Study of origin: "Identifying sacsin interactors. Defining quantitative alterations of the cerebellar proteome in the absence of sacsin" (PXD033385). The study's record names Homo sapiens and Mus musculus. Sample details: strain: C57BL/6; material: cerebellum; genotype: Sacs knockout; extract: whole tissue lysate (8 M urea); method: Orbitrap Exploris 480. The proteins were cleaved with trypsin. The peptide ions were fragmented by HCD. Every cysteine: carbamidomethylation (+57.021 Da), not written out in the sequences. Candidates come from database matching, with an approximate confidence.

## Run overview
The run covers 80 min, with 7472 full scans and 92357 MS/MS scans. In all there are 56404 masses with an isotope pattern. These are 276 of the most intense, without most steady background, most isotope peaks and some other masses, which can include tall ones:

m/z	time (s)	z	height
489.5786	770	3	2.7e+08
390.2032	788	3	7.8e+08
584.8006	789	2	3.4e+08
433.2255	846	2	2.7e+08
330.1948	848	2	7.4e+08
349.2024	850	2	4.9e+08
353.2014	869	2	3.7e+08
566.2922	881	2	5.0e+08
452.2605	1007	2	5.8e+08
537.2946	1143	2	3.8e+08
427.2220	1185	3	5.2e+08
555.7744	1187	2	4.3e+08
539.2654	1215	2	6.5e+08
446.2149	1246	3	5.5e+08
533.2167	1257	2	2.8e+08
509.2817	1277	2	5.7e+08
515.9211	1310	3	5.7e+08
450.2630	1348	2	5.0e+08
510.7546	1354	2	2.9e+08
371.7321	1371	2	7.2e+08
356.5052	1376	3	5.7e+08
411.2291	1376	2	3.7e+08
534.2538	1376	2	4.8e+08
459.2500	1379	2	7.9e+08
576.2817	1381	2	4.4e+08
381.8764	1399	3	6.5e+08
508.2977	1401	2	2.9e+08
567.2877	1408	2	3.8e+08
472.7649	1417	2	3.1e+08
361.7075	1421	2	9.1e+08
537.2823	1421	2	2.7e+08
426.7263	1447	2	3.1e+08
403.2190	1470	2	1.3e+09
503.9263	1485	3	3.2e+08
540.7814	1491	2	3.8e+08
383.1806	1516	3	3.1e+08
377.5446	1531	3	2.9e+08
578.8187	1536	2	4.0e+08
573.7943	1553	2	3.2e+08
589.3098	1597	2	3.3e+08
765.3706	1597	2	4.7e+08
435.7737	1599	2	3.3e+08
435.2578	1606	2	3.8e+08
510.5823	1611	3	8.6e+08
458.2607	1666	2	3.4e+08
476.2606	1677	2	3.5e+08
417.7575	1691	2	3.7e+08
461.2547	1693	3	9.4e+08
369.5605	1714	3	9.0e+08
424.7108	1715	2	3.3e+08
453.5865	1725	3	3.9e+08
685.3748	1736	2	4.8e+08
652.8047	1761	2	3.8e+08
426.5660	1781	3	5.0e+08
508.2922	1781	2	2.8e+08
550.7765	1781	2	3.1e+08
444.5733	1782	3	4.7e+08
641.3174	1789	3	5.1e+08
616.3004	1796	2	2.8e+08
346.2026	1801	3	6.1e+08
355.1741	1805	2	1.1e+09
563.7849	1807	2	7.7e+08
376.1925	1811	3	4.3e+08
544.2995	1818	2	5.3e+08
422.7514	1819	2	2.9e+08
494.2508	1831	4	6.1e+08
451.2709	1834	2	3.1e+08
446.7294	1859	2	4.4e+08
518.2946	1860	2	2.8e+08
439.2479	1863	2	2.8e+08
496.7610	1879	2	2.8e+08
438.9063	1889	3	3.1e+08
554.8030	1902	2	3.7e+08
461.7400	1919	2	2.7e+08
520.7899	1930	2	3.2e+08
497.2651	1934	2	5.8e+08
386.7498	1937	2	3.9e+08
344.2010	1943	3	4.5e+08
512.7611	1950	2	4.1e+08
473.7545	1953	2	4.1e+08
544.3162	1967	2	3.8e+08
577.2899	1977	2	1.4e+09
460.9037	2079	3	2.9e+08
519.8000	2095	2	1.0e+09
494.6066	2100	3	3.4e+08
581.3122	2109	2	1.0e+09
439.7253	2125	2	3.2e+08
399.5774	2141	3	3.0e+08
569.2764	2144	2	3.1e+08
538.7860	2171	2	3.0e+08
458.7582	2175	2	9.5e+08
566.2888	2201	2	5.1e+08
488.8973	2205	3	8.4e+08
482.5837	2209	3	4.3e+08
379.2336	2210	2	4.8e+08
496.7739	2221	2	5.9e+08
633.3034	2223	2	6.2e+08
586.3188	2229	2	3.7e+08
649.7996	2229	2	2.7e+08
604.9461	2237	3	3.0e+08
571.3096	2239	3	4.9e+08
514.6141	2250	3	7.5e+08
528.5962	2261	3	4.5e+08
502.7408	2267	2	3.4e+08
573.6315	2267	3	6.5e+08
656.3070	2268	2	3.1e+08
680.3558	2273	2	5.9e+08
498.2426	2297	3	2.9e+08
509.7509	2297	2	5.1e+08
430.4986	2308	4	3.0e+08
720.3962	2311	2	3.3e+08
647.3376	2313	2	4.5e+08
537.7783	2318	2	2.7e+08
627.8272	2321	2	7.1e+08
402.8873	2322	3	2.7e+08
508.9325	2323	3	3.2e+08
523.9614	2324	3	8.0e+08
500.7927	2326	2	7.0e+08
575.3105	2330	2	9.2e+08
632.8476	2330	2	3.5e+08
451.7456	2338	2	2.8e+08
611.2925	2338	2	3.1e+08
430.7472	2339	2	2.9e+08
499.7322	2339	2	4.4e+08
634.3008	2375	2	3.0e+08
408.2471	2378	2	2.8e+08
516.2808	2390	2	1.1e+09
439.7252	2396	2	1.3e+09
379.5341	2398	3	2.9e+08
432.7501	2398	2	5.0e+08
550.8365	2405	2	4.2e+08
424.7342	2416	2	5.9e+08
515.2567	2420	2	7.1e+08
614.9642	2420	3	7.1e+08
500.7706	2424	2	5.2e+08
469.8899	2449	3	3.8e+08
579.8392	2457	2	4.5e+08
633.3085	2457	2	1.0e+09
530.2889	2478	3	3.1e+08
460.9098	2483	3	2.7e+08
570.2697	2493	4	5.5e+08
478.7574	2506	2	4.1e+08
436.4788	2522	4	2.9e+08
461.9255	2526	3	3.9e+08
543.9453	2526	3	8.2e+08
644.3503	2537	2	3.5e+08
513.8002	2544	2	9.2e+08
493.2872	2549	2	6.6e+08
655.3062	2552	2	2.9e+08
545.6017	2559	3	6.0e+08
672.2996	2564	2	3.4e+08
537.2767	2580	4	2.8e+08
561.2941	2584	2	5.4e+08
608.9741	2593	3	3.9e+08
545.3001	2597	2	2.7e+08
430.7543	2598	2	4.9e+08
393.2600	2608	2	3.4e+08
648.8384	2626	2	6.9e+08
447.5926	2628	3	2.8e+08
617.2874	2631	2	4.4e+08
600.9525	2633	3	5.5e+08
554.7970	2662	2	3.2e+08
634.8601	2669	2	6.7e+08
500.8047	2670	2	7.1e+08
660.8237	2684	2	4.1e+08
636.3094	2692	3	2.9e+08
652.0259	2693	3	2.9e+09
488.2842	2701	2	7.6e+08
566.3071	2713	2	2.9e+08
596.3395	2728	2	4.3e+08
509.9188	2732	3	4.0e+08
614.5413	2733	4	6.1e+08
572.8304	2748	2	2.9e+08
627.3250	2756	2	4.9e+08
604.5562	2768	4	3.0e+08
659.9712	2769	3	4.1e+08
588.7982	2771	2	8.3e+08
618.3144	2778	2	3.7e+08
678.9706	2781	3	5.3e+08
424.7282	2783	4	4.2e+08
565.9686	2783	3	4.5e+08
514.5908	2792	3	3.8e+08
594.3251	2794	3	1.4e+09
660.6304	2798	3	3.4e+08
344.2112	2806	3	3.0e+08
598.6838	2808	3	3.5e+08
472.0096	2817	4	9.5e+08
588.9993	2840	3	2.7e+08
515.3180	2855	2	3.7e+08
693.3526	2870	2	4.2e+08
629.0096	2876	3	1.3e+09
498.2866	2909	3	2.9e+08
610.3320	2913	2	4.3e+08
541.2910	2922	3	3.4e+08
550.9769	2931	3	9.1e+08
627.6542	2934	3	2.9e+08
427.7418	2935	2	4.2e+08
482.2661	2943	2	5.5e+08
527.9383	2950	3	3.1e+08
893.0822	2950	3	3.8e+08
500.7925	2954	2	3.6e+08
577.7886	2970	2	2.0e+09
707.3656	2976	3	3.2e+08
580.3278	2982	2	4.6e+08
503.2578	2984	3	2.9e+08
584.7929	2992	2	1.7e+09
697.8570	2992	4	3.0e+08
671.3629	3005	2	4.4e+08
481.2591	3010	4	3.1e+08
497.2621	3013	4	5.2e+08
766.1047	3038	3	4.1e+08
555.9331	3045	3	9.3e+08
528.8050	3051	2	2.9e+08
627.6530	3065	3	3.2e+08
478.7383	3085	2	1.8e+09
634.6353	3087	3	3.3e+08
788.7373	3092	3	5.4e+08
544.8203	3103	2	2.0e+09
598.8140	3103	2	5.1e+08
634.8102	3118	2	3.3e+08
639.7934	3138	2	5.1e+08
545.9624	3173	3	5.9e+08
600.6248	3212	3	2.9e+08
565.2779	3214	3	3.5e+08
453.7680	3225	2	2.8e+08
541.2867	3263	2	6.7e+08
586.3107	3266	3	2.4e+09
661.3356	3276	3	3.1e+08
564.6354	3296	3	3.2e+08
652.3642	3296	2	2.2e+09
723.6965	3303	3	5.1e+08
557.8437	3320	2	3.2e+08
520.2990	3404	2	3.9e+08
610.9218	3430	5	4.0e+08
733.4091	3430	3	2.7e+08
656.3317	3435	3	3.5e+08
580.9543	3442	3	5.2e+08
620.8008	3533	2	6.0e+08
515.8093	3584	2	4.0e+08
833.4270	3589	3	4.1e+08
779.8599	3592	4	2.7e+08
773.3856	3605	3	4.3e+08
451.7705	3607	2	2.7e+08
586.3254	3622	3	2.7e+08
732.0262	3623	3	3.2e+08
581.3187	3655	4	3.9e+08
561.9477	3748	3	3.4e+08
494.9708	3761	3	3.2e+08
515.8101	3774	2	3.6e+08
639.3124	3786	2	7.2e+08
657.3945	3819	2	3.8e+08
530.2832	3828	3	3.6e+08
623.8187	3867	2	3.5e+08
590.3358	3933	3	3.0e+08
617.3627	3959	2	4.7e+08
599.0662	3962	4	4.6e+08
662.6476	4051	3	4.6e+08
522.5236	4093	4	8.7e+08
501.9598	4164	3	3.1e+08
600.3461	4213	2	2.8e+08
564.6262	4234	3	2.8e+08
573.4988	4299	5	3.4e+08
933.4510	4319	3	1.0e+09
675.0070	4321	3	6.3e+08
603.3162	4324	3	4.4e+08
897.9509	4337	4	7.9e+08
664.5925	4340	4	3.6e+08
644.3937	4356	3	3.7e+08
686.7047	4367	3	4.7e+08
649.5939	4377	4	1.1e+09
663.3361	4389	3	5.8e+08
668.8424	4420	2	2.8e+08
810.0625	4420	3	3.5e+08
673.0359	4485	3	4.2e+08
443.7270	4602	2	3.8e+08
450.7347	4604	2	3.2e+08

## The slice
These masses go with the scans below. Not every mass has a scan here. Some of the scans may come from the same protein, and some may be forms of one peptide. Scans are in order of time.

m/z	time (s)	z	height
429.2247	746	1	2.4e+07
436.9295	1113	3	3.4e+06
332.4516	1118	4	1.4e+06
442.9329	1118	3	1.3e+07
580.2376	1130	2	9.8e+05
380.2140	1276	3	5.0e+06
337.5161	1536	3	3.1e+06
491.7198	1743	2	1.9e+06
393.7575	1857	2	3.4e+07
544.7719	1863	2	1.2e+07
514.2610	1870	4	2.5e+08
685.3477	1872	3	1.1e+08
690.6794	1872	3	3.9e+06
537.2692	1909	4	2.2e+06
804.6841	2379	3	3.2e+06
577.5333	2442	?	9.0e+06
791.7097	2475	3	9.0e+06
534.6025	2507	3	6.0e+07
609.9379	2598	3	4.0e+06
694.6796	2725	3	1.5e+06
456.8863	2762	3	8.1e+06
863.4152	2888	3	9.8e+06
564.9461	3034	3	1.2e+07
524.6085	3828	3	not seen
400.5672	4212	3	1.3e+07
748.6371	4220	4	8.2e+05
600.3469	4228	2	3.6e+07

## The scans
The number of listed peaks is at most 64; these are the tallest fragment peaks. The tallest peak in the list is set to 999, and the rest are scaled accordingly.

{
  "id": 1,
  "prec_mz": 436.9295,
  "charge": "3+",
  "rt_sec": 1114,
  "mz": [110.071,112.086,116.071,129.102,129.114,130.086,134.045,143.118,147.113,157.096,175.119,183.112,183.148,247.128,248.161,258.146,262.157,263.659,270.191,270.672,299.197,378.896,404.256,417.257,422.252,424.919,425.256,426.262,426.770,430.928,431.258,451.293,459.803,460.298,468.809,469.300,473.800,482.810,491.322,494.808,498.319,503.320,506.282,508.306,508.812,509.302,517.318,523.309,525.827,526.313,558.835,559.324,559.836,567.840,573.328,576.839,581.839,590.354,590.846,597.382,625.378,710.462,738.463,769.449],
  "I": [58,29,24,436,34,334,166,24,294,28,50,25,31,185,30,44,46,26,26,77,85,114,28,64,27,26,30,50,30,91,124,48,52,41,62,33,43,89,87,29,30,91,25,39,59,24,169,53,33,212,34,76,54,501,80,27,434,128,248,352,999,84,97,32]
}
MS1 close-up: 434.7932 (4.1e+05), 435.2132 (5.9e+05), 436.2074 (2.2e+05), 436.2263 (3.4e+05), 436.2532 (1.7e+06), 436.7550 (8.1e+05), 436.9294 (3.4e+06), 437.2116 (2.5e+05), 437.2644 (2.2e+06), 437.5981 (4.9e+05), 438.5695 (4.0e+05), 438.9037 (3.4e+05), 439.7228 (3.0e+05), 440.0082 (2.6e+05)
Proposed peptide: RLNRPLT(-18.01)LSEK
Probability correct: 65%
Runners-up: RLNRPLTLS(-18.01)EK [20%]
Too few site-determining ions to place the modification firmly.
Explained peaks under the best match:
  112.086 Imm-R-NH3
  129.102 y1-H2O+
  129.114 a1+
  130.086 y1-NH3+
  147.113 y1+
  258.146 y2-H2O+
  262.157 b4-NH3++
  270.191 b2+
  270.672 b4++
  417.257 b7++
  430.928 precursor-H2O+++
  431.258 precursor-NH3+++
  473.800 b8++
  508.306 b9-H2O++
  517.318 b9++
  523.309 b4-NH3+
  567.840 y10-H2O++
  573.328 b10-NH3++
  576.839 y10++
  581.839 b10++
  769.449 y7+

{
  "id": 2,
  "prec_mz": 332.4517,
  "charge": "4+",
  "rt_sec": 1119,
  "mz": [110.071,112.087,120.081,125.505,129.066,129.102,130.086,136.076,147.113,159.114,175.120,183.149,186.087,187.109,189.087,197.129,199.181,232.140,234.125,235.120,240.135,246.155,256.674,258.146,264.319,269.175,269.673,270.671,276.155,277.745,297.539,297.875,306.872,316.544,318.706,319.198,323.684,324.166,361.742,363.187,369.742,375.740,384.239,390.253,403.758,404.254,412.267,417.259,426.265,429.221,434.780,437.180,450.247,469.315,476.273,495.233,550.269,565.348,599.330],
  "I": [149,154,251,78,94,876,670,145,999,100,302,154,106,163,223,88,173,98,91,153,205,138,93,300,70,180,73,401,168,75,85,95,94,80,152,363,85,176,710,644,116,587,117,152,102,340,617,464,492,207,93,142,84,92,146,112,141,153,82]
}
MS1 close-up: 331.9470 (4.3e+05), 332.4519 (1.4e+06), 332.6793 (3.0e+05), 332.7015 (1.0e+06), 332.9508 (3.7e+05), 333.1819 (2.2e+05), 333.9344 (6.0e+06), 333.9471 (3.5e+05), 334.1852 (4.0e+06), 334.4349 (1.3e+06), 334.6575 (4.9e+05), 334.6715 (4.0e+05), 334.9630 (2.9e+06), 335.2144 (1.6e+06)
Proposed peptide: RLNRPLTLSEK
Probability correct: 99%
Runners-up: none close
Explained peaks:
  112.087 Imm-R-NH3
  129.102 y1-H2O+
  130.086 y1-NH3+
  147.113 y1+
  258.146 y2-H2O+
  270.671 b4++
  276.155 y2+
  319.198 b5++
  363.187 y3+
  375.740 b6++
  384.239 b3+
  417.259 b7-H2O++
  426.265 b7++
  476.273 y4+

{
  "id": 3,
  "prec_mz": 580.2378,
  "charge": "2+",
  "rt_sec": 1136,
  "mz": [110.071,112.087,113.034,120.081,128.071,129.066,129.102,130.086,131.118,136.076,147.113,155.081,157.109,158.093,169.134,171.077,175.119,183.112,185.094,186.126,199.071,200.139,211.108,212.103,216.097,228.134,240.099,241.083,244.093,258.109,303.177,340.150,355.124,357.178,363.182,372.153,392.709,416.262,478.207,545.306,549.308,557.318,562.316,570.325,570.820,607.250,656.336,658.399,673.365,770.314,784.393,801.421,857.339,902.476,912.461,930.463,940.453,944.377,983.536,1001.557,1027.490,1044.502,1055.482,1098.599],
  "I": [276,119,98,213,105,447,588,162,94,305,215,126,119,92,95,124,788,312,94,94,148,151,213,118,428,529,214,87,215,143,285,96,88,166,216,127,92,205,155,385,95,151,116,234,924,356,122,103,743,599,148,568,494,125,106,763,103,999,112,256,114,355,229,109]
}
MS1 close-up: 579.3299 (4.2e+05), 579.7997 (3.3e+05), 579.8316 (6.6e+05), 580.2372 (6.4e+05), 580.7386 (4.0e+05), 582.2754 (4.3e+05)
Proposed peptide: TNSSYEDMGR
Probability correct: 99%
Runners-up: none close
Explained peaks:
  112.087 Imm-R-NH3
  136.076 Imm-Y
  157.109 y1-H2O+
  158.093 y1-NH3+
  175.119 y1+
  199.071 b2-NH3+
  216.097 b2+
  363.182 y3+
  372.153 b4-H2O+
  478.207 y4+
  607.250 y5+
  770.314 y6+
  857.339 y7+
  944.377 y8+

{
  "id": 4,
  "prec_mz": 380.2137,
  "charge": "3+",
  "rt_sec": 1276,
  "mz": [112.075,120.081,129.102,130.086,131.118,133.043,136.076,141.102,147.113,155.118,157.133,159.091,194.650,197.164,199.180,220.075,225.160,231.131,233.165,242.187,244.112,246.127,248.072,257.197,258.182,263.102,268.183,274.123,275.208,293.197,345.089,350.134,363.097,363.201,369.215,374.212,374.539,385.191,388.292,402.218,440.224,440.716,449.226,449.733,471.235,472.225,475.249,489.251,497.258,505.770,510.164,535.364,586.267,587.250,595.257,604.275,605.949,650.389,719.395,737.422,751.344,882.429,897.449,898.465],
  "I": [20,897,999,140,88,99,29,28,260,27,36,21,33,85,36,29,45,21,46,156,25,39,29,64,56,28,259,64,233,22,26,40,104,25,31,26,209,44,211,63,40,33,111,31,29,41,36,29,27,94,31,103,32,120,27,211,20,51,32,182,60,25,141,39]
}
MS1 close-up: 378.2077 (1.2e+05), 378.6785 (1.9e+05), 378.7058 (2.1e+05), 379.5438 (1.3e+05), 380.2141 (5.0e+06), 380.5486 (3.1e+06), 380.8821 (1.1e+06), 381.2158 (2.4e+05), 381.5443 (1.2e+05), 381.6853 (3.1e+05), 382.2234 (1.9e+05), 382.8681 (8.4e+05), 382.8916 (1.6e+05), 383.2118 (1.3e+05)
Proposed peptide: KLCSDFLKK
Probability correct: 99%
Runners-up: none close
Explained peaks:
  120.081 Imm-F
  129.102 y1-H2O+
  130.086 y1-NH3+
  133.043 Imm-C(cam)
  147.113 y1+
  194.650 y3++
  220.075 internal CS-CO
  225.160 b2-NH3+
  242.187 b2+
  246.127 internal LC-CO
  248.072 internal CS
  257.197 y2-H2O+
  258.182 y2-NH3+
  263.102 internal DF
  268.183 y4++
  274.123 internal LC
  275.208 y2+
  350.134 internal SDF
  363.097 internal CSD
  369.215 y6++
  374.212 precursor-H2O+++
  374.539 precursor-NH3+++
  385.191 b3-NH3+
  388.292 y3+
  402.218 b3+
  440.224 y7-H2O++
  440.716 y7-NH3++
  449.226 y7++
  471.235 b4-H2O+
  472.225 b4-NH3+
  489.251 b4+
  497.258 y8-NH3++
  505.770 y8++
  510.164 internal CSDF
  535.364 y4+
  586.267 b5-H2O+
  587.250 b5-NH3+
  604.275 b5+
  650.389 y5+
  737.422 y6+
  751.344 b6+
  897.449 y7+

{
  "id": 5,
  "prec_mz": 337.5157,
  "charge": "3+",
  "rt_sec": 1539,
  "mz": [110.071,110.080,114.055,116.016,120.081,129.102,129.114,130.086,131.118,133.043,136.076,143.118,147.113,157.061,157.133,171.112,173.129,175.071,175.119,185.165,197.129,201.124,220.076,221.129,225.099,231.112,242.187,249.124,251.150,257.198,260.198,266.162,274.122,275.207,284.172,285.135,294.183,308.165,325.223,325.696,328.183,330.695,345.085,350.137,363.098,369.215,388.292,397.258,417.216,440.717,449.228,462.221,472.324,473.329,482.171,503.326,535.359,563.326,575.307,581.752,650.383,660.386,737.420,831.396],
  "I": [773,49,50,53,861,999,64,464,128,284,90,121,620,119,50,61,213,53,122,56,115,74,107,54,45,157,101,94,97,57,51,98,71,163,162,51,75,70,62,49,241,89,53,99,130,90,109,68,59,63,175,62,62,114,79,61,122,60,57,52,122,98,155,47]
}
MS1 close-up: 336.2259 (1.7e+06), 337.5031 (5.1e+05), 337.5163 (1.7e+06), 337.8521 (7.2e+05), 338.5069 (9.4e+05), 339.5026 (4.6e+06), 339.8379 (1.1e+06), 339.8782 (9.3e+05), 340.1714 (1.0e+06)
Against scan 4, this peptide measures about 128.09 Da lighter. Recurring here: scan 4's y1+, y2+, y3+, y4+, y5+, y6+, y6++ and y7++. Moved by the same mass: scan 4's b3+ to 274.122 (b2+ here).
Proposed peptide: LCSDFLKK
Probability correct: 99%
Runners-up: none close
Explained peaks:
  120.081 Imm-F
  129.102 y1-H2O+
  130.086 y1-NH3+
  133.043 Imm-C(cam)
  147.113 y1+
  257.198 y2-H2O+
  274.122 b2+
  275.207 y2+
  325.696 y5++
  345.085 internal CSD-H2O
  350.137 internal SDF
  363.098 internal CSD
  369.215 y6++
  388.292 y3+
  440.717 y7-NH3++
  449.228 y7++
  535.359 y4+
  650.383 y5+
  737.420 y6+

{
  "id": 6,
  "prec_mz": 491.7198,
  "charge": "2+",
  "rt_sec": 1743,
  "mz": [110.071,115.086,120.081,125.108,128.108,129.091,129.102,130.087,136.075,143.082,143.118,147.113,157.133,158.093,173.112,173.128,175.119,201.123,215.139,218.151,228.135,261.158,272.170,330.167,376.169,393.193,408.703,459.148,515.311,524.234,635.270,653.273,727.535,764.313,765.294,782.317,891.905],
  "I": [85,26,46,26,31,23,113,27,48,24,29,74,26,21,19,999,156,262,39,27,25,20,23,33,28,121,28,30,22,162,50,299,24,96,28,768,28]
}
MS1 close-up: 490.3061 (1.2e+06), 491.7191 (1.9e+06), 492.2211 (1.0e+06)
Proposed peptide: SLEEMSMR
Probability correct: 99%
Runners-up: none close
Explained peaks:
  158.093 y1-NH3+
  173.128 a2+
  175.119 y1+
  201.123 b2+
  330.167 b3+
  376.169 y3-NH3+
  393.193 y3+
  524.234 y4+
  635.270 y5-H2O+
  653.273 y5+
  764.313 y6-H2O+
  765.294 y6-NH3+
  782.317 y6+

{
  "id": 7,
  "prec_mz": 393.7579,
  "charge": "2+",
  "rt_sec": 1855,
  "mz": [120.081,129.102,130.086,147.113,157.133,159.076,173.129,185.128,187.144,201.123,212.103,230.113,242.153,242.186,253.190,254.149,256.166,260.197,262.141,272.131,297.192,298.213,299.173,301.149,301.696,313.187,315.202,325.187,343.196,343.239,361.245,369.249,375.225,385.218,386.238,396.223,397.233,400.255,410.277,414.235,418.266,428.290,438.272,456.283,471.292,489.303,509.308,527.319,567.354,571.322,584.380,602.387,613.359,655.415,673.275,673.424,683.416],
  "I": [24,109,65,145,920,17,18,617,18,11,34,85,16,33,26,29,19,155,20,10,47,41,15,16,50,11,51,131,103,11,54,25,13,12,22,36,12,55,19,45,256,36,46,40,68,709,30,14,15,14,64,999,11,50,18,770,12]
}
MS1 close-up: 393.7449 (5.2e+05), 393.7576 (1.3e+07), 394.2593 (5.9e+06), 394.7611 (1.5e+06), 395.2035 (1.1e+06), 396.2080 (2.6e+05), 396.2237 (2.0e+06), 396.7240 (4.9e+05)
Proposed peptide: LAIAGTLK
Probability correct: 99%
Runners-up: none close
Explained peaks:
  129.102 y1-H2O+
  130.086 y1-NH3+
  147.113 y1+
  157.133 a2+
  159.076 internal GT
  185.128 b2+
  201.123 y4-NH3++
  212.103 internal AGT-H2O
  230.113 internal AGT
  242.186 y2-H2O+
  256.166 internal AIA
  260.197 y2+
  298.213 b3+
  301.696 y6++
  313.187 internal AIAG
  343.196 internal IAGT
  361.245 y3+
  369.249 b4+
  400.255 y4-H2O+
  418.266 y4+
  471.292 y5-H2O+
  489.303 y5+
  509.308 b6-H2O+
  527.319 b6+
  584.380 y6-H2O+
  602.387 y6+
  655.415 y7-H2O+
  673.424 y7+

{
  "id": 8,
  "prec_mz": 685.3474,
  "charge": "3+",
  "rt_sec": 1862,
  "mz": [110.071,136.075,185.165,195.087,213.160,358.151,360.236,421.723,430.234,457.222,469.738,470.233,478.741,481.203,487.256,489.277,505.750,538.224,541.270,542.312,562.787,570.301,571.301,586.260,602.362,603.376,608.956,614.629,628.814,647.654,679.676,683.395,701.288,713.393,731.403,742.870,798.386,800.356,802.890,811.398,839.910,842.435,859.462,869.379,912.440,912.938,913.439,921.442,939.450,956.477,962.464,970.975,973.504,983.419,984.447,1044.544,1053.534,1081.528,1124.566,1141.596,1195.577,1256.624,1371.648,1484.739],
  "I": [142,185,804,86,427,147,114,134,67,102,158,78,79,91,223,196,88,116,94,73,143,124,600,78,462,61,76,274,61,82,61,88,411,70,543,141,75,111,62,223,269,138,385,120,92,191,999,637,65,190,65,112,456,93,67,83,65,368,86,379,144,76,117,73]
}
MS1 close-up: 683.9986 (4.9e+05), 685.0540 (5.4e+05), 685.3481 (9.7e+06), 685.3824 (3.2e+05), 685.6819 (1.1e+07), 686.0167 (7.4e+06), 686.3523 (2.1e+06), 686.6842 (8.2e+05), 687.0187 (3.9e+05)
Proposed peptide: IVYGHLDDPANQEIERGK
Probability correct: 99%
Runners-up: none close
Explained peaks:
  110.071 Imm-H
  136.075 Imm-Y
  185.165 a2+
  195.087 internal GH
  213.160 b2+
  358.151 internal YGH
  360.236 y3+
  421.723 y7-NH3++
  430.234 y7++
  457.222 b8++
  478.741 y8-NH3++
  481.203 internal HLDD
  487.256 y8++
  489.277 y4+
  505.750 b9++
  541.270 b10++
  562.787 y10-NH3++
  570.301 b5+
  571.301 y10++
  602.362 y5+
  614.629 y16+++
  628.814 y11++
  647.654 y17+++
  679.676 precursor-NH3+++
  713.393 y6-H2O+
  731.403 y6+
  742.870 y13++
  802.890 y14-NH3++
  811.398 y14++
  839.910 y15++
  842.435 y7-NH3+
  859.462 y7+
  912.440 y16-H2O++
  912.938 y16-H2O++ isotope
  913.439 b8+
  921.442 y16++
  956.477 y8-NH3+
  962.464 y17-NH3++
  970.975 y17++
  973.504 y8+
  1044.544 y9+
  1053.534 a10+
  1081.528 b10+
  1124.566 y10-NH3+
  1141.596 y10+
  1195.577 b11+
  1256.624 y11+
  1371.648 y12+
  1484.739 y13+

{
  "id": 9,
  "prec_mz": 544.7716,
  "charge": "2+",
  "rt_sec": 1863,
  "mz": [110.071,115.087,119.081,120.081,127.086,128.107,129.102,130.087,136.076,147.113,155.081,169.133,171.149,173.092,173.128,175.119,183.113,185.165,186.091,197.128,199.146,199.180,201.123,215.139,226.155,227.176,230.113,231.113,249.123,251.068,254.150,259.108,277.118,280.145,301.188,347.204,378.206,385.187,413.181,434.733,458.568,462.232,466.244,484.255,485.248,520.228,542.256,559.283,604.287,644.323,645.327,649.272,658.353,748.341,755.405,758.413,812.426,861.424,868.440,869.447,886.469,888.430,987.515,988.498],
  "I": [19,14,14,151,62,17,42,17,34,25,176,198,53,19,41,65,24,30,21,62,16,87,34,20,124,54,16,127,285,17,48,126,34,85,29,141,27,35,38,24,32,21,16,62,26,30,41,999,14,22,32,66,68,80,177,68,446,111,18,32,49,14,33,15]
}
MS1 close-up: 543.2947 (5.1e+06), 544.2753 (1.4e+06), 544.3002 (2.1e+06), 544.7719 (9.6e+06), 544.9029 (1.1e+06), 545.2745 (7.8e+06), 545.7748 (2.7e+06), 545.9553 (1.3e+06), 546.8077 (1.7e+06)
Proposed peptide: EFGPVPDTAR
Probability correct: 99%
Runners-up: none close
Explained peaks:
  120.081 Imm-F
  127.086 internal GP-CO
  155.081 internal GP
  169.133 internal PV-CO
  173.092 internal TA
  175.119 y1+
  197.128 internal PV
  249.123 a2+
  254.150 internal GPV
  259.108 b2-H2O+
  277.118 b2+
  280.145 y5++
  347.204 y3+
  378.206 y7++
  413.181 b4-H2O+
  462.232 y4+
  542.256 y5-NH3+
  559.283 y5+
  658.353 y6+
  755.405 y7+
  812.426 y8+

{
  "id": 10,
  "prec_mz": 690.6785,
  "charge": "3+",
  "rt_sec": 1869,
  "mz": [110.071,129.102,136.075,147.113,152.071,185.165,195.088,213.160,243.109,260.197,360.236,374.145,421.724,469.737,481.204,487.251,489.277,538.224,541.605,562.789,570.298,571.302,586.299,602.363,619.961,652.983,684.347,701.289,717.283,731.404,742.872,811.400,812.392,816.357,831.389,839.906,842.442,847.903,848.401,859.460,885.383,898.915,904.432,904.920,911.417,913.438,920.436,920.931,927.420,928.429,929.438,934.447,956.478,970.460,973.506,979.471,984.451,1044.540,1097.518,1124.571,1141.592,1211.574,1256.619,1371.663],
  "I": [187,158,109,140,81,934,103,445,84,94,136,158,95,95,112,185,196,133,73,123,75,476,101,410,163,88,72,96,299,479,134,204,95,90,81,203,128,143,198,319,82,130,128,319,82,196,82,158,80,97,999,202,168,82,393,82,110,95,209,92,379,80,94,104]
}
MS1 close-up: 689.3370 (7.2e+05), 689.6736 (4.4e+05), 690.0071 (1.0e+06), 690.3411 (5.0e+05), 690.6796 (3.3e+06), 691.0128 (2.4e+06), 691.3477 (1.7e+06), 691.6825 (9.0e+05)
Proposed peptide: IVYGH(+15.99)LDDPANQEIERGK
Probability correct: 40%
Runners-up: none close
Explained peaks:
  110.071 Imm-H
  129.102 y1-H2O+
  136.075 Imm-Y
  147.113 y1+
  185.165 a2+
  213.160 b2+
  243.109 internal NQ
  360.236 y3+
  374.145 internal YGH(+15.99)
  421.724 y7-NH3++
  487.251 y8++
  489.277 y4+
  562.789 y10-NH3++
  571.302 y10++
  586.299 b5+
  602.363 y5+
  619.961 y16+++
  652.983 y17+++
  731.404 y6+
  742.872 y13++
  842.442 y7-NH3+
  847.903 y15++
  848.401 y15++ isotope
  859.460 y7+
  911.417 b8-H2O+
  920.436 y16-H2O++
  920.931 y16-NH3++
  929.438 b8+
  956.478 y8-NH3+
  970.460 y17-NH3++
  973.506 y8+
  1044.540 y9+
  1097.518 b10+
  1124.571 y10-NH3+
  1141.592 y10+
  1211.574 b11+
  1256.619 y11+
  1371.663 y12+

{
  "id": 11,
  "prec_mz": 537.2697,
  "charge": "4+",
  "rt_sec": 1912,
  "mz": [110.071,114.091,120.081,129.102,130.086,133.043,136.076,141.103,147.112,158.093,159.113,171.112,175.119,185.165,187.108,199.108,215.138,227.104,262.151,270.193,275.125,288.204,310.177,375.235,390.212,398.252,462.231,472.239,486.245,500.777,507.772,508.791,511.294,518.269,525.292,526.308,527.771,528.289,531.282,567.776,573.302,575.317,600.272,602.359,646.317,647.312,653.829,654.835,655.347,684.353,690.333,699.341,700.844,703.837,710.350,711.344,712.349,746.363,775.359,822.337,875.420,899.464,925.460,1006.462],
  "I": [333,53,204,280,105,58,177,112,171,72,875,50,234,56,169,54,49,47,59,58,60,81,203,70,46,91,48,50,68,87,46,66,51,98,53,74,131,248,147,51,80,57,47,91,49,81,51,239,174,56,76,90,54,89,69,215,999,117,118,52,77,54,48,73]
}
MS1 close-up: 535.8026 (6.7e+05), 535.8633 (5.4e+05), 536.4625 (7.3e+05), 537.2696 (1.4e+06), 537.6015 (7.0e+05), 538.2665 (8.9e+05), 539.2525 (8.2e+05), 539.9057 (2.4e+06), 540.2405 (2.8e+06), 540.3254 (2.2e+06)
Proposed peptide: RLQQELEDKMEVEQQSR
Probability correct: 99%
Runners-up: none close
Explained peaks:
  158.093 y1-NH3+
  175.119 y1+
  262.151 y2+
  270.193 b2+
  390.212 y3+
  398.252 b3+
  518.269 y4+
  526.308 b4+
  567.776 y9++
  647.312 y5+
  655.347 b5+
  700.844 b11++
  746.363 y12++
  875.420 y7+
  1006.462 y8+

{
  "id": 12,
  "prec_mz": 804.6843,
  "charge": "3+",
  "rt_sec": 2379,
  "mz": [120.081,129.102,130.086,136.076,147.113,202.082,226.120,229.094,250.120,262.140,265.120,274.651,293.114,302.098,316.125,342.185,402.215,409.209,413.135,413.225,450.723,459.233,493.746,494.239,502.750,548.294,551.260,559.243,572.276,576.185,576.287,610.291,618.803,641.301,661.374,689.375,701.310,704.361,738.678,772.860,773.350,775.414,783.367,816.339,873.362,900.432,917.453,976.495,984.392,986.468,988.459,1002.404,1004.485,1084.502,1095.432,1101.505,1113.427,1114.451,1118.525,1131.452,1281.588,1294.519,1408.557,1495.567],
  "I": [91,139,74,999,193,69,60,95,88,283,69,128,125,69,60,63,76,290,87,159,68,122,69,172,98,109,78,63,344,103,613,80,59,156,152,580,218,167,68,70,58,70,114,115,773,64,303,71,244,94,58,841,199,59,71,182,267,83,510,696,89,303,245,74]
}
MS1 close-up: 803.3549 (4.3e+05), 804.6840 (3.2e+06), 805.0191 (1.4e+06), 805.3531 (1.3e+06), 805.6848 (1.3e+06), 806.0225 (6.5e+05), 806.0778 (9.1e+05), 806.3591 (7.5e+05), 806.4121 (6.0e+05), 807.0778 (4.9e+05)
Proposed peptide: ARNAYLNNSNYEEGDEYFDK
Probability correct: 99%
Runners-up: none close
Explained peaks:
  120.081 Imm-F
  129.102 y1-H2O+
  130.086 y1-NH3+
  136.076 Imm-Y
  147.113 y1+
  202.082 internal NS
  229.094 internal NN
  262.140 y2+
  265.120 internal YE-CO
  293.114 internal YE
  302.098 internal EGD
  316.125 internal NNS
  342.185 b3+
  402.215 b7++
  409.209 y3+
  413.225 b4+
  450.723 b8-NH3++
  459.233 b8++
  493.746 b9-H2O++
  494.239 b9-NH3++
  502.750 b9++
  548.294 a5+
  551.260 b10-NH3++
  572.276 y4+
  576.287 b5+
  641.301 b11++
  661.374 a6+
  689.375 b6+
  701.310 y5+
  816.339 y6+
  873.362 y7+
  900.432 b8-NH3+
  917.453 b8+
  976.495 a9+
  984.392 y8-H2O+
  986.468 b9-H2O+
  1002.404 y8+
  1004.485 b9+
  1101.505 b10-NH3+
  1113.427 y9-H2O+
  1118.525 b10+
  1131.452 y9+
  1281.588 b11+
  1294.519 y10+
  1408.557 y11+
  1495.567 y12+

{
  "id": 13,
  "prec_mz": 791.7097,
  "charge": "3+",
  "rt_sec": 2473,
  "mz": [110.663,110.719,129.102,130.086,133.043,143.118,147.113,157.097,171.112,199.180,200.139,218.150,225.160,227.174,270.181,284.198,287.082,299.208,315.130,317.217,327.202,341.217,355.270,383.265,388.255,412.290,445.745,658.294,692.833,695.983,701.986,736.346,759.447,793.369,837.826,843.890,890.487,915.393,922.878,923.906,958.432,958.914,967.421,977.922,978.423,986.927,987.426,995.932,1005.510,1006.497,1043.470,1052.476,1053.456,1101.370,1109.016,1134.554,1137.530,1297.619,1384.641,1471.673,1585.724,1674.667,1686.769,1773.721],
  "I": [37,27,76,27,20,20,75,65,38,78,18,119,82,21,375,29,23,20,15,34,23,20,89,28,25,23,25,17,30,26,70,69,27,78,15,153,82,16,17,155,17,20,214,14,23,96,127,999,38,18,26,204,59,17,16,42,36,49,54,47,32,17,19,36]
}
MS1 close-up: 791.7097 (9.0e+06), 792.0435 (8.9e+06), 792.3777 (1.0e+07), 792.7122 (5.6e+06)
Proposed peptide: VGLIGSCTNSSYEDMGRSAAVAK
Probability correct: 99%
Runners-up: none close
Explained peaks:
  129.102 a2+
  130.086 y1-NH3+
  133.043 Imm-C(cam)
  143.118 internal GL-CO
  147.113 y1+
  157.097 b2+
  171.112 internal GL
  199.180 internal LI-CO
  200.139 y2-H2O+
  218.150 y2+
  227.174 internal LI
  270.181 b3+
  284.198 internal GLI
  299.208 y3-H2O+
  317.217 y3+
  341.217 internal GLIG
  355.270 a4+
  383.265 b4+
  388.255 y4+
  445.745 y9++
  692.833 y13++
  701.986 y20+++
  736.346 y14++
  759.447 y8+
  793.369 y15++
  843.890 y16++
  890.487 y9+
  915.393 y17-NH3++
  923.906 y17++
  958.914 y18-NH3++
  967.421 y18++
  986.927 y19-H2O++
  987.426 y19-NH3++
  995.932 y19++
  1005.510 y10+
  1043.470 y20-H2O++
  1052.476 y20++
  1109.016 y21++
  1134.554 y11+
  1137.530 y22++
  1297.619 y12+
  1384.641 y13+
  1471.673 y14+
  1585.724 y15+
  1686.769 y16+

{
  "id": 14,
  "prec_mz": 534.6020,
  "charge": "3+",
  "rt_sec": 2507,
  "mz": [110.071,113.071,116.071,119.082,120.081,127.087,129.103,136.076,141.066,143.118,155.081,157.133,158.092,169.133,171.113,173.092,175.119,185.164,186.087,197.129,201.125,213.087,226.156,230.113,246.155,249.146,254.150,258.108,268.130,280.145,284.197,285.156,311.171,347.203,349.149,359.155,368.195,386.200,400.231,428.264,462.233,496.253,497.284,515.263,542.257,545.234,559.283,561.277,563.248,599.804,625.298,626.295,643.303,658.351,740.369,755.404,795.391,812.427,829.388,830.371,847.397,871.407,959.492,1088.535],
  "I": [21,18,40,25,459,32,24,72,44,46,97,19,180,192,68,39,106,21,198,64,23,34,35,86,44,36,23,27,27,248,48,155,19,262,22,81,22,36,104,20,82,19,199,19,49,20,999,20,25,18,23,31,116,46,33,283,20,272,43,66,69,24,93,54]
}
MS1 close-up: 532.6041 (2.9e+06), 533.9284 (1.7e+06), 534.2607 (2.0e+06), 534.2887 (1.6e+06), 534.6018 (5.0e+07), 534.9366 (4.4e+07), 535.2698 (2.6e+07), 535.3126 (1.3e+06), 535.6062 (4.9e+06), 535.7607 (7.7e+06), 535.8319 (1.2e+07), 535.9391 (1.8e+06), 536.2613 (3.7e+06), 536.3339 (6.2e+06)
Relative to scan 9, this peptide measures about 513.26 Da heavier. Shared peaks include scan 9's y1+, y3+, y4+, y5+, y5++, y6+, y7+ and y8+.
Proposed peptide: NAVTQEFGPVPDTAR
Probability correct: 99%
Runners-up: none close
Explained peaks:
  120.081 Imm-F
  127.087 internal GP-CO
  155.081 internal GP
  158.092 a2+
  169.133 internal PV-CO
  173.092 internal TA
  175.119 y1+
  186.087 b2+
  197.129 internal PV
  201.125 internal VT
  213.087 internal PD
  230.113 internal TQ
  246.155 y2+
  254.150 internal GPV
  258.108 internal QE
  268.130 b3-NH3+
  280.145 y5++
  285.156 b3+
  347.203 y3+
  359.155 internal TQE
  368.195 b4-H2O+
  386.200 b4+
  462.233 y4+
  496.253 b5-H2O+
  542.257 y5-NH3+
  559.283 y5+
  625.298 b6-H2O+
  643.303 b6+
  658.351 y6+
  755.404 y7+
  795.391 y8-NH3+
  812.427 y8+
  829.388 b8-H2O+
  830.371 b8-NH3+
  847.397 b8+
  959.492 y9+
  1088.535 y10+
Likely co-fragmented peptide: VALVYGQMNEPPGAR/3 at m/z 534.61, with b2+ 171.113, b3+ 284.197, y4+ 400.231, y5+ 497.284, y7+ 740.369, y8+ 871.407

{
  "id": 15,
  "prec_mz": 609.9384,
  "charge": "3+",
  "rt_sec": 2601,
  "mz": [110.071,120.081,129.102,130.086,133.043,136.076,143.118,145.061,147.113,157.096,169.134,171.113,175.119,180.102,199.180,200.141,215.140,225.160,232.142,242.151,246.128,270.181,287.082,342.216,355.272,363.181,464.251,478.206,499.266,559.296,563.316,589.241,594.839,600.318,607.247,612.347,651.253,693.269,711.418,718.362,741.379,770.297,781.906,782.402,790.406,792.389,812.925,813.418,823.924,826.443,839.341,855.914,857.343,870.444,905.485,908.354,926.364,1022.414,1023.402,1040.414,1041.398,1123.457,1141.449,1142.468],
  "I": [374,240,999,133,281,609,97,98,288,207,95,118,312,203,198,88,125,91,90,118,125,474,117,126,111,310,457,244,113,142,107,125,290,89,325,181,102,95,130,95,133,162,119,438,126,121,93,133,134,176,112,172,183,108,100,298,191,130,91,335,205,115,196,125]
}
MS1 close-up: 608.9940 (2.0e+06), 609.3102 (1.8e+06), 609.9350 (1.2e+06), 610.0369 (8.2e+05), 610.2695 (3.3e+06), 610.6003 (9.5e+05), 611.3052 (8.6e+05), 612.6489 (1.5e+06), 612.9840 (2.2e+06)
Relative to scan 13, this peptide measures about 545.31 Da lighter. The peaks in common include scan 13's b2+ and b3+. Shifted by that mass, divided by the ion's charge: scan 13's y14+ to 926.364 (y8+ here), y15+ to 1040.414 (y9+ here), y16+ to 1141.449 (y10+ here), y17++ to 651.253 (y11++ here).
Proposed peptide: VGLIGSCTNS(-18.01)SYEDMGR
Probability correct: 80%
Runners-up: VGLIGSCTNSS(-18.01)YEDMGR [10%]
Too few site-determining ions to place the modification firmly.
Explained peaks under the best match:
  129.102 a2+
  133.043 Imm-C(cam)
  136.076 Imm-Y
  143.118 internal GL-CO
  145.061 internal GS
  157.096 b2+
  171.113 internal GL
  175.119 y1+
  232.142 y2+
  270.181 b3+
  363.181 y3+
  478.206 y4+
  589.241 y5-H2O+
  607.247 y5+
  651.253 y11++
  839.341 y7-H2O+
  857.343 y7+
  908.354 y8-H2O+
  926.364 y8+
  1022.414 y9-H2O+
  1023.402 y9-NH3+
  1040.414 y9+
  1123.457 y10-H2O+
  1141.449 y10+

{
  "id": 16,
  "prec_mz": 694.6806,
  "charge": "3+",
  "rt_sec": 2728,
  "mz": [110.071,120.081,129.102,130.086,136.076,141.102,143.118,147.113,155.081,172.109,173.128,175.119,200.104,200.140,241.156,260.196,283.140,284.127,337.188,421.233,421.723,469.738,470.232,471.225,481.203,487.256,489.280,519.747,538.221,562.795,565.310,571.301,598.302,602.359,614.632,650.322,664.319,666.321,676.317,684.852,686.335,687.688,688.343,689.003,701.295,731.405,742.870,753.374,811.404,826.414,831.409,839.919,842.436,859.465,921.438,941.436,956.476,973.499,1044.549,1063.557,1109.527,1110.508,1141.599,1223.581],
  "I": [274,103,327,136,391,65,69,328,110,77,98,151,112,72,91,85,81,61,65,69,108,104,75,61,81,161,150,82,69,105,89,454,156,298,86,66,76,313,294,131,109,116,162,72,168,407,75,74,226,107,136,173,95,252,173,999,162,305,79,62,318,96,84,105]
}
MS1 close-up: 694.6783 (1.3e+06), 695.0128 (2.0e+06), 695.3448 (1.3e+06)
Compared with scan 8, the neutral mass is about 28.00 Da heavier. The peaks in common include scan 8's y9+, y10+, y10++, y13++, y14++, y15++, y16++ and y16+++. Moved by the same mass, divided by the ion's charge: scan 8's b2+ to 241.156, b5+ to 598.302, b8+ to 941.436, b8++ to 471.225, b9++ to 519.747.
Proposed peptide: (+27.99)-IVYGHLDDPANQEIERGK
Probability correct: 85%
Runners-up: none close
Explained peaks:
  110.071 Imm-H
  129.102 y1-H2O+
  130.086 y1-NH3+
  136.076 Imm-Y
  147.113 y1+
  172.109 y3-NH3++
  241.156 b2+
  283.140 internal PAN
  284.127 internal DPA
  421.233 y7-H2O++
  421.723 y7-NH3++
  471.225 b8++
  481.203 internal HLDD
  487.256 y8++
  489.280 y4+
  519.747 b9++
  562.795 y10-NH3++
  571.301 y10++
  598.302 b5+
  602.359 y5+
  614.632 y16+++
  676.317 b12++
  686.335 y12++
  689.003 precursor-NH3+++
  731.405 y6+
  742.870 y13++
  811.404 y14++
  826.414 b7+
  831.409 y15-NH3++
  839.919 y15++
  842.436 y7-NH3+
  859.465 y7+
  921.438 y16++
  941.436 b8+
  956.476 y8-NH3+
  973.499 y8+
  1044.549 y9+
  1109.527 b10+
  1141.599 y10+
  1223.581 b11+

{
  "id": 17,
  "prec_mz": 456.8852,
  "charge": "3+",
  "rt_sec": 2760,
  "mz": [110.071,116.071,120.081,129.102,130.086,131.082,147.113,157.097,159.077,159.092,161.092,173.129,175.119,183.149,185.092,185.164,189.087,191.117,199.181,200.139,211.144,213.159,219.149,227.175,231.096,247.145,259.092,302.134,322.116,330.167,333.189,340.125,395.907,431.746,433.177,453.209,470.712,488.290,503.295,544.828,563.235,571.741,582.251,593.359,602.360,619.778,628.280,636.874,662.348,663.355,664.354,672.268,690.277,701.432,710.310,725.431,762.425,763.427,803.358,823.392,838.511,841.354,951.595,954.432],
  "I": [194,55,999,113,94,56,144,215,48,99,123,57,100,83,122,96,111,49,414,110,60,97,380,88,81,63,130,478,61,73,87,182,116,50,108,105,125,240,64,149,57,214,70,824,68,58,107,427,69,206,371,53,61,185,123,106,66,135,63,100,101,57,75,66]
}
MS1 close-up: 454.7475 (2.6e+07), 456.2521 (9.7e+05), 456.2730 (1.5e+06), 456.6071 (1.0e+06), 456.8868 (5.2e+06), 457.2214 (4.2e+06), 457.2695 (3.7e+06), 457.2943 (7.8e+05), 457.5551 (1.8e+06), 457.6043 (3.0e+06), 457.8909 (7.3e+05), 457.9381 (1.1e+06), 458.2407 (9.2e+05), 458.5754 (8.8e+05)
Proposed peptide: LLSDHIEQMAT(-18.01)E
Probability correct: 55%
Runners-up: LLSDHIEQMATE(-18.01) [20%]; LLSDHIE(-18.01)QMATE [10%]
Too few site-determining ions to place the modification firmly.
Explained peaks under the best match:
  110.071 Imm-H
  199.181 a2+
  227.175 b2+
  231.096 y2+
  302.134 y3+
  322.116 internal SDH-H2O
  340.125 internal SDH
  433.177 y4+
  453.209 internal LSDH
  470.712 y8++
  563.235 y10-NH3++
  571.741 y10++
  619.778 y11-NH3++
  628.280 y11++
  672.268 y6-H2O+
  690.277 y6+
  803.358 y7+

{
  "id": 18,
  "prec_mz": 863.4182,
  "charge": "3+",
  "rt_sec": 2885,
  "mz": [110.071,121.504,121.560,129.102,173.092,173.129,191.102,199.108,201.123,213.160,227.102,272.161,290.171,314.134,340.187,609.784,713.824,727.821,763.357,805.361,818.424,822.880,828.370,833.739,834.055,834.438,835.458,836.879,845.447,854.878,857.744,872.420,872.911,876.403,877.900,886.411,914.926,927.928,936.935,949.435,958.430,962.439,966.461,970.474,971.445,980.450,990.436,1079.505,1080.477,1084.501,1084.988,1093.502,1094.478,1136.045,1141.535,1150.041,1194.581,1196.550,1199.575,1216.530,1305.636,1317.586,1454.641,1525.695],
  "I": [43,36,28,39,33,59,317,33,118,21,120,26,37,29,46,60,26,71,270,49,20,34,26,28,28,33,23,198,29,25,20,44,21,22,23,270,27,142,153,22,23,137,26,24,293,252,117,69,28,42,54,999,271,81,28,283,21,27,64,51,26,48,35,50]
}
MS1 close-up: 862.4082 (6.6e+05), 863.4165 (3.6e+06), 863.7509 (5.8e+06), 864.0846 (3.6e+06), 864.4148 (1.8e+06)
Proposed peptide: NFTGRNDANPETHAFVTSPEIVTA
Probability correct: 99%
Runners-up: none close
Explained peaks:
  110.071 Imm-H
  173.092 y2-H2O+
  173.129 internal VT-CO
  191.102 y2+
  199.108 internal PE-CO
  201.123 internal VT
  213.160 internal IV
  227.102 internal PE
  272.161 y3-H2O+
  290.171 y3+
  314.134 internal SPE
  340.187 internal PEI
  727.821 b13++
  805.361 b7+
  828.370 b15-NH3++
  836.879 b15++
  857.744 precursor-NH3+++
  876.403 b8+
  877.900 b16-NH3++
  886.411 b16++
  927.928 b17-H2O++
  936.935 b17++
  962.439 a9+
  971.445 b18-H2O++
  980.450 b18++
  990.436 b9+
  1084.501 b20-H2O++
  1084.988 b20-NH3++
  1093.502 b20++
  1141.535 b21-NH3++
  1150.041 b21++
  1199.575 b22++
  1216.530 b11+
  1317.586 b12+
  1454.641 b13+
  1525.695 b14+

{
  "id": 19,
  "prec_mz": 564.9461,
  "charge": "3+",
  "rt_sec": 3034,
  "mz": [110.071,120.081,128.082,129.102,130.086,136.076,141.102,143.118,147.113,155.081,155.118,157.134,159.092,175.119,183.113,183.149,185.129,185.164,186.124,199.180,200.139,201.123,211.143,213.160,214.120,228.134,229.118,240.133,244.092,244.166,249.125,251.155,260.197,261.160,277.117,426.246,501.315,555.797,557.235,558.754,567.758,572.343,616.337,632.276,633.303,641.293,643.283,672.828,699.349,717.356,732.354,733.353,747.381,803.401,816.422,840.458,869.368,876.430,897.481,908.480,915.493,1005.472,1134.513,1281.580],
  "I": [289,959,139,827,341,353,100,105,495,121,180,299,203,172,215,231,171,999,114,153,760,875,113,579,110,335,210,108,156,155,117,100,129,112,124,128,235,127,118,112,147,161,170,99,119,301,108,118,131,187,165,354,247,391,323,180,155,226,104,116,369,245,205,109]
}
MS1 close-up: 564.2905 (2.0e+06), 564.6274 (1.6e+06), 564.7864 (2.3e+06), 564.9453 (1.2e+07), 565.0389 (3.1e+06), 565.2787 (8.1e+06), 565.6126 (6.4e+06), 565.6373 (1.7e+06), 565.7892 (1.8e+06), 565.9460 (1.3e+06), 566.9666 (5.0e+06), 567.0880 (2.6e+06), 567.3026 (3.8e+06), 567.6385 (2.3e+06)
Proposed peptide: NLALFEEEMDTRPK
Probability correct: 99%
Runners-up: none close
Explained peaks:
  120.081 Imm-F
  129.102 y1-H2O+
  130.086 y1-NH3+
  147.113 y1+
  200.139 a2+
  228.134 b2+
  244.166 y2+
  501.315 y4+
  558.754 y9-H2O++
  567.758 y9++
  616.337 y5+
  641.293 y10++
  733.353 y12++
  747.381 y6+
  876.430 y7+
  1005.472 y8+
  1134.513 y9+
  1281.580 y10+

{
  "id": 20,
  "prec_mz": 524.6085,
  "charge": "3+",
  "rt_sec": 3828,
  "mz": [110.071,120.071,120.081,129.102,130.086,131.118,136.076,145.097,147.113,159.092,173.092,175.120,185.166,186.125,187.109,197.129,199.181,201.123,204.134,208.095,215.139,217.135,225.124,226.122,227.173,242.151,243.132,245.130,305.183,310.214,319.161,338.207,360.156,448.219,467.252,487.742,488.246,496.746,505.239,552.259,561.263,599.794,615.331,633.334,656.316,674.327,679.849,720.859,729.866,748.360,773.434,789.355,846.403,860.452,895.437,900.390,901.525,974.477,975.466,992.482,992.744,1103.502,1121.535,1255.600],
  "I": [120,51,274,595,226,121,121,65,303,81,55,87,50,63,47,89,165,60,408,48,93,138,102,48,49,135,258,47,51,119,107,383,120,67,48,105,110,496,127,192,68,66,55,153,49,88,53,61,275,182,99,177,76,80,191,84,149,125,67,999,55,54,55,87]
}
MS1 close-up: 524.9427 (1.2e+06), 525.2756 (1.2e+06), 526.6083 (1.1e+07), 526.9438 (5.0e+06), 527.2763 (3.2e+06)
Proposed peptide: LQ(-17.03)LLEPFDKWDGK
Probability correct: 65%
Runners-up: none close
Explained peaks:
  120.081 Imm-F
  129.102 y1-H2O+
  130.086 y1-NH3+
  147.113 y1+
  159.092 Imm-W
  186.125 y2-H2O+
  187.109 y2-NH3+
  197.129 a2+
  199.181 internal LL-CO
  204.134 y2+
  208.095 b2-NH3+
  215.139 internal LE-CO
  217.135 internal PF-CO
  225.124 b2+
  227.173 internal LL
  243.132 internal LE
  245.130 internal PF
  310.214 a3+
  319.161 y3+
  338.207 b3+
  360.156 internal PFD
  448.219 y7++
  467.252 internal Q(-17.03)LLE
  487.742 y8-H2O++
  488.246 internal PFDK
  496.746 y8++
  505.239 y4+
  552.259 y9-H2O++
  561.263 y9++
  615.331 y5-H2O+
  633.334 y5+
  674.327 internal PFDKW
  720.859 y12-H2O++
  729.866 y12++
  748.360 y6+
  789.355 internal PFDKWD
  895.437 y7+
  974.477 y8-H2O+
  975.466 y8-NH3+
  992.482 y8+
  1121.535 y9+

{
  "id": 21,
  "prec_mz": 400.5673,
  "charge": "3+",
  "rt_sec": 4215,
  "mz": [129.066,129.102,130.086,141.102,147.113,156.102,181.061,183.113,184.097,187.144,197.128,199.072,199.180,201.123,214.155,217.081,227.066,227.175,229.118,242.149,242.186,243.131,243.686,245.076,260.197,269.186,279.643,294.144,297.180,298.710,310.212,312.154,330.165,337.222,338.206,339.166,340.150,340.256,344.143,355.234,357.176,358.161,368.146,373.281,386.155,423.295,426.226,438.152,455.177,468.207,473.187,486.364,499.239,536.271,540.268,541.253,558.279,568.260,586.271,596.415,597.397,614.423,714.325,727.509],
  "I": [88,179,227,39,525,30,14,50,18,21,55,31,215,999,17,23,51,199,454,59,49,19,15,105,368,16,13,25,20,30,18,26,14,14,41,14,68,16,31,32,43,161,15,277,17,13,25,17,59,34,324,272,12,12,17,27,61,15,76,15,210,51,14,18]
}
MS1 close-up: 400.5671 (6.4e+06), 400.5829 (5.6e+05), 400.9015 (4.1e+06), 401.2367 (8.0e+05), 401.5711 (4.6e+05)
Proposed peptide: DLEDLQILIK
Probability correct: 99%
Runners-up: none close
Explained peaks:
  129.102 y1-H2O+
  130.086 y1-NH3+
  147.113 y1+
  187.144 y3++
  199.180 internal IL-CO
  201.123 a2+
  214.155 internal LQ-CO
  217.081 internal ED-CO
  227.066 internal ED-H2O
  227.175 internal IL
  229.118 b2+
  242.149 internal LQ
  242.186 y2-H2O+
  243.686 y4++
  245.076 internal ED
  260.197 y2+
  330.165 a3+
  340.150 b3-H2O+
  340.256 internal ILI
  355.234 internal LQI
  357.176 internal DLQ
  358.161 b3+
  373.281 y3+
  455.177 b4-H2O+
  473.187 b4+
  486.364 y4+
  558.279 a5+
  568.260 b5-H2O+
  586.271 b5+
  597.397 y5-NH3+
  614.423 y5+
  714.325 b6+
  727.509 y6+

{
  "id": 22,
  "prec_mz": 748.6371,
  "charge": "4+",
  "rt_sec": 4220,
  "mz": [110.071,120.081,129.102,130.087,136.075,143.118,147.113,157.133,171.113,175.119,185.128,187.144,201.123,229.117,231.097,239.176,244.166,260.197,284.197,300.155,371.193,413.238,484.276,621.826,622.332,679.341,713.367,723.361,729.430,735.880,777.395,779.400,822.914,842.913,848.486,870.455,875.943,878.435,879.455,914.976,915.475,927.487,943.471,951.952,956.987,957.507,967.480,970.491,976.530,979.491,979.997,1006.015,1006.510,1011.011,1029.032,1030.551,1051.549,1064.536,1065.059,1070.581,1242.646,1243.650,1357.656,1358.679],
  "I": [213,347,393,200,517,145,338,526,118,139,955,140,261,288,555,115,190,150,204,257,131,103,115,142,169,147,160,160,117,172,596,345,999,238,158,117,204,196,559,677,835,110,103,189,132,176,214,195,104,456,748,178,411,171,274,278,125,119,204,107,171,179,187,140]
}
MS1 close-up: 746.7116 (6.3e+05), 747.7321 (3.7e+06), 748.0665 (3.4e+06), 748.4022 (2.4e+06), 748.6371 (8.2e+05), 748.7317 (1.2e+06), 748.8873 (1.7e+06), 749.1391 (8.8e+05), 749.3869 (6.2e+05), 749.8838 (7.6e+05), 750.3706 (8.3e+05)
Proposed peptide: LRPDRVAMQDATAQMAM(+15.99)LQFISSGLPK
Probability correct: 90%
Runners-up: none close
Explained peaks:
  120.081 Imm-F
  129.102 y1-H2O+
  130.087 y1-NH3+
  147.113 y1+
  175.119 b3-H2O++
  244.166 y2+
  484.276 y5-NH3+
  713.367 b13++
  777.395 b14++
  842.913 b15++
  848.486 y8+
  878.435 b16++
  951.952 b17++

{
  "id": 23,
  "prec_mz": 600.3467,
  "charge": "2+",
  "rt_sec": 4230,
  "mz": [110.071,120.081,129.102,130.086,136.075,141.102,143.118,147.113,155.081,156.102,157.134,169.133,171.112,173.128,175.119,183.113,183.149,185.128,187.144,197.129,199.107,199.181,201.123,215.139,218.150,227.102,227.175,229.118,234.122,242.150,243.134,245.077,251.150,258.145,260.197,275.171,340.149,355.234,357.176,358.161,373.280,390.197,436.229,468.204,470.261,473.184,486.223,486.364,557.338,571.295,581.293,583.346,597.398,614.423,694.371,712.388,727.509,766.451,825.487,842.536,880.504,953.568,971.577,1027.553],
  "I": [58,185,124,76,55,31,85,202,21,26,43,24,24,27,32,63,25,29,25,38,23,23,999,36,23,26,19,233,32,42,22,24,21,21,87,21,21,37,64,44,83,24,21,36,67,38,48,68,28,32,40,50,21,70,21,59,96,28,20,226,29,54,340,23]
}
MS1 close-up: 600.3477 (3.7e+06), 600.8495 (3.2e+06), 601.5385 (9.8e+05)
Same neutral mass as scan 21, in a different charge state and at about the same time. Shared peaks include scan 21's b3+, b4+, y1+, y2+, y3+, y4+, y5+ and y6+.
Proposed peptide: DLEDLQILIK
Probability correct: 99%
Runners-up: none close
Explained peaks:
  129.102 y1-H2O+
  130.086 y1-NH3+
  147.113 y1+
  199.181 internal IL-CO
  201.123 a2+
  215.139 internal LE-CO
  227.175 internal IL
  229.118 b2+
  242.150 internal LQ
  243.134 internal LE
  245.077 internal ED
  260.197 y2+
  340.149 b3-H2O+
  355.234 internal LQI
  357.176 internal DLQ
  358.161 b3+
  373.280 y3+
  470.261 internal DLQI
  473.184 b4+
  486.223 internal EDLQ
  486.364 y4+
  597.398 y5-NH3+
  614.423 y5+
  727.509 y6+
  842.536 y7+
  953.568 y8-H2O+
  971.577 y8+

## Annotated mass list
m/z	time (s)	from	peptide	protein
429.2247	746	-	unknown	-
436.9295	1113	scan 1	RLNRPLT(-18.01)LSEK (site uncertain)	Aco2
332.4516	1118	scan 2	RLNRPLTLSEK	Aco2
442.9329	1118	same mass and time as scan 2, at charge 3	RLNRPLTLSEK	Aco2
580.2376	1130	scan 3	TNSSYEDMGR	Aco2
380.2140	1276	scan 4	KLCSDFLKK	Kiaa0513
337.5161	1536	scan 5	LCSDFLKK	Kiaa0513
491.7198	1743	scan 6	SLEEMSMR	Myo18a
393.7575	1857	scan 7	LAIAGTLK	Aco2
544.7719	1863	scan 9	EFGPVPDTAR	Aco2
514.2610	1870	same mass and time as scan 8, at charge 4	IVYGHLDDPANQEIERGK	Aco2
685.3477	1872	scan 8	IVYGHLDDPANQEIERGK	Aco2
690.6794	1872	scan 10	IVYGH(+15.99)LDDPANQEIERGK (only a guess)	Aco2, if the peptide is right
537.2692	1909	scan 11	RLQQELEDKMEVEQQSR	Myo18a
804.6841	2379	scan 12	ARNAYLNNSNYEEGDEYFDK	Slc12a6
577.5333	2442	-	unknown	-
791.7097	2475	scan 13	VGLIGSCTNSSYEDMGRSAAVAK	Aco2
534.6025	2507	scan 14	NAVTQEFGPVPDTAR	Aco2
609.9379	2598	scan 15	VGLIGSCTNS(-18.01)SYEDMGR (site uncertain)	Aco2
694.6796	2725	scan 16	(+27.99)-IVYGHLDDPANQEIERGK	Aco2
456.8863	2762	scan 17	LLSDHIEQMAT(-18.01)E (site uncertain)	Kiaa0513
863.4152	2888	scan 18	NFTGRNDANPETHAFVTSPEIVTA	Aco2
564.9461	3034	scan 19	NLALFEEEMDTRPK	Slc12a6
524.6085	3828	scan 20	LQ(-17.03)LLEPFDKWDGK (uncertain)	Aco2, if the peptide is right
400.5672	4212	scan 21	DLEDLQILIK	Aco2
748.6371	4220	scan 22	LRPDRVAMQDATAQMAM(+15.99)LQFISSGLPK	Aco2
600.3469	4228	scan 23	DLEDLQILIK	Aco2

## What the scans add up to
- Scans 1, 2, 3, 7, 8, 9, 13, 14, 15, 16, 18, 21, 22 and 23: 11 peptides of Aconitate hydratase, mitochondrial (Aco2, Q99KI0). These scans cover residues 58-86, 91-117, 379-401, 475-506, 578-587 and 634-648 of its 780 residues. Scans 10 and 20 may belong here too.
- Scans 4, 5 and 17: 3 peptides of Uncharacterized protein KIAA0513 (Kiaa0513, Q8R0A7). These scans cover residues 374-382 and 396-407 of its 407 residues.
- Scans 6 and 11: 2 peptides of Unconventional myosin-XVIIIa (Myo18a, Q9JMH9). These scans cover residues 35-42 and 1384-1400 of its 2050 residues.
- Scans 12 and 19: 2 peptides of Solute carrier family 12 member 6 (Slc12a6, Q924N4). These scans cover residues 112-145 of its 1150 residues.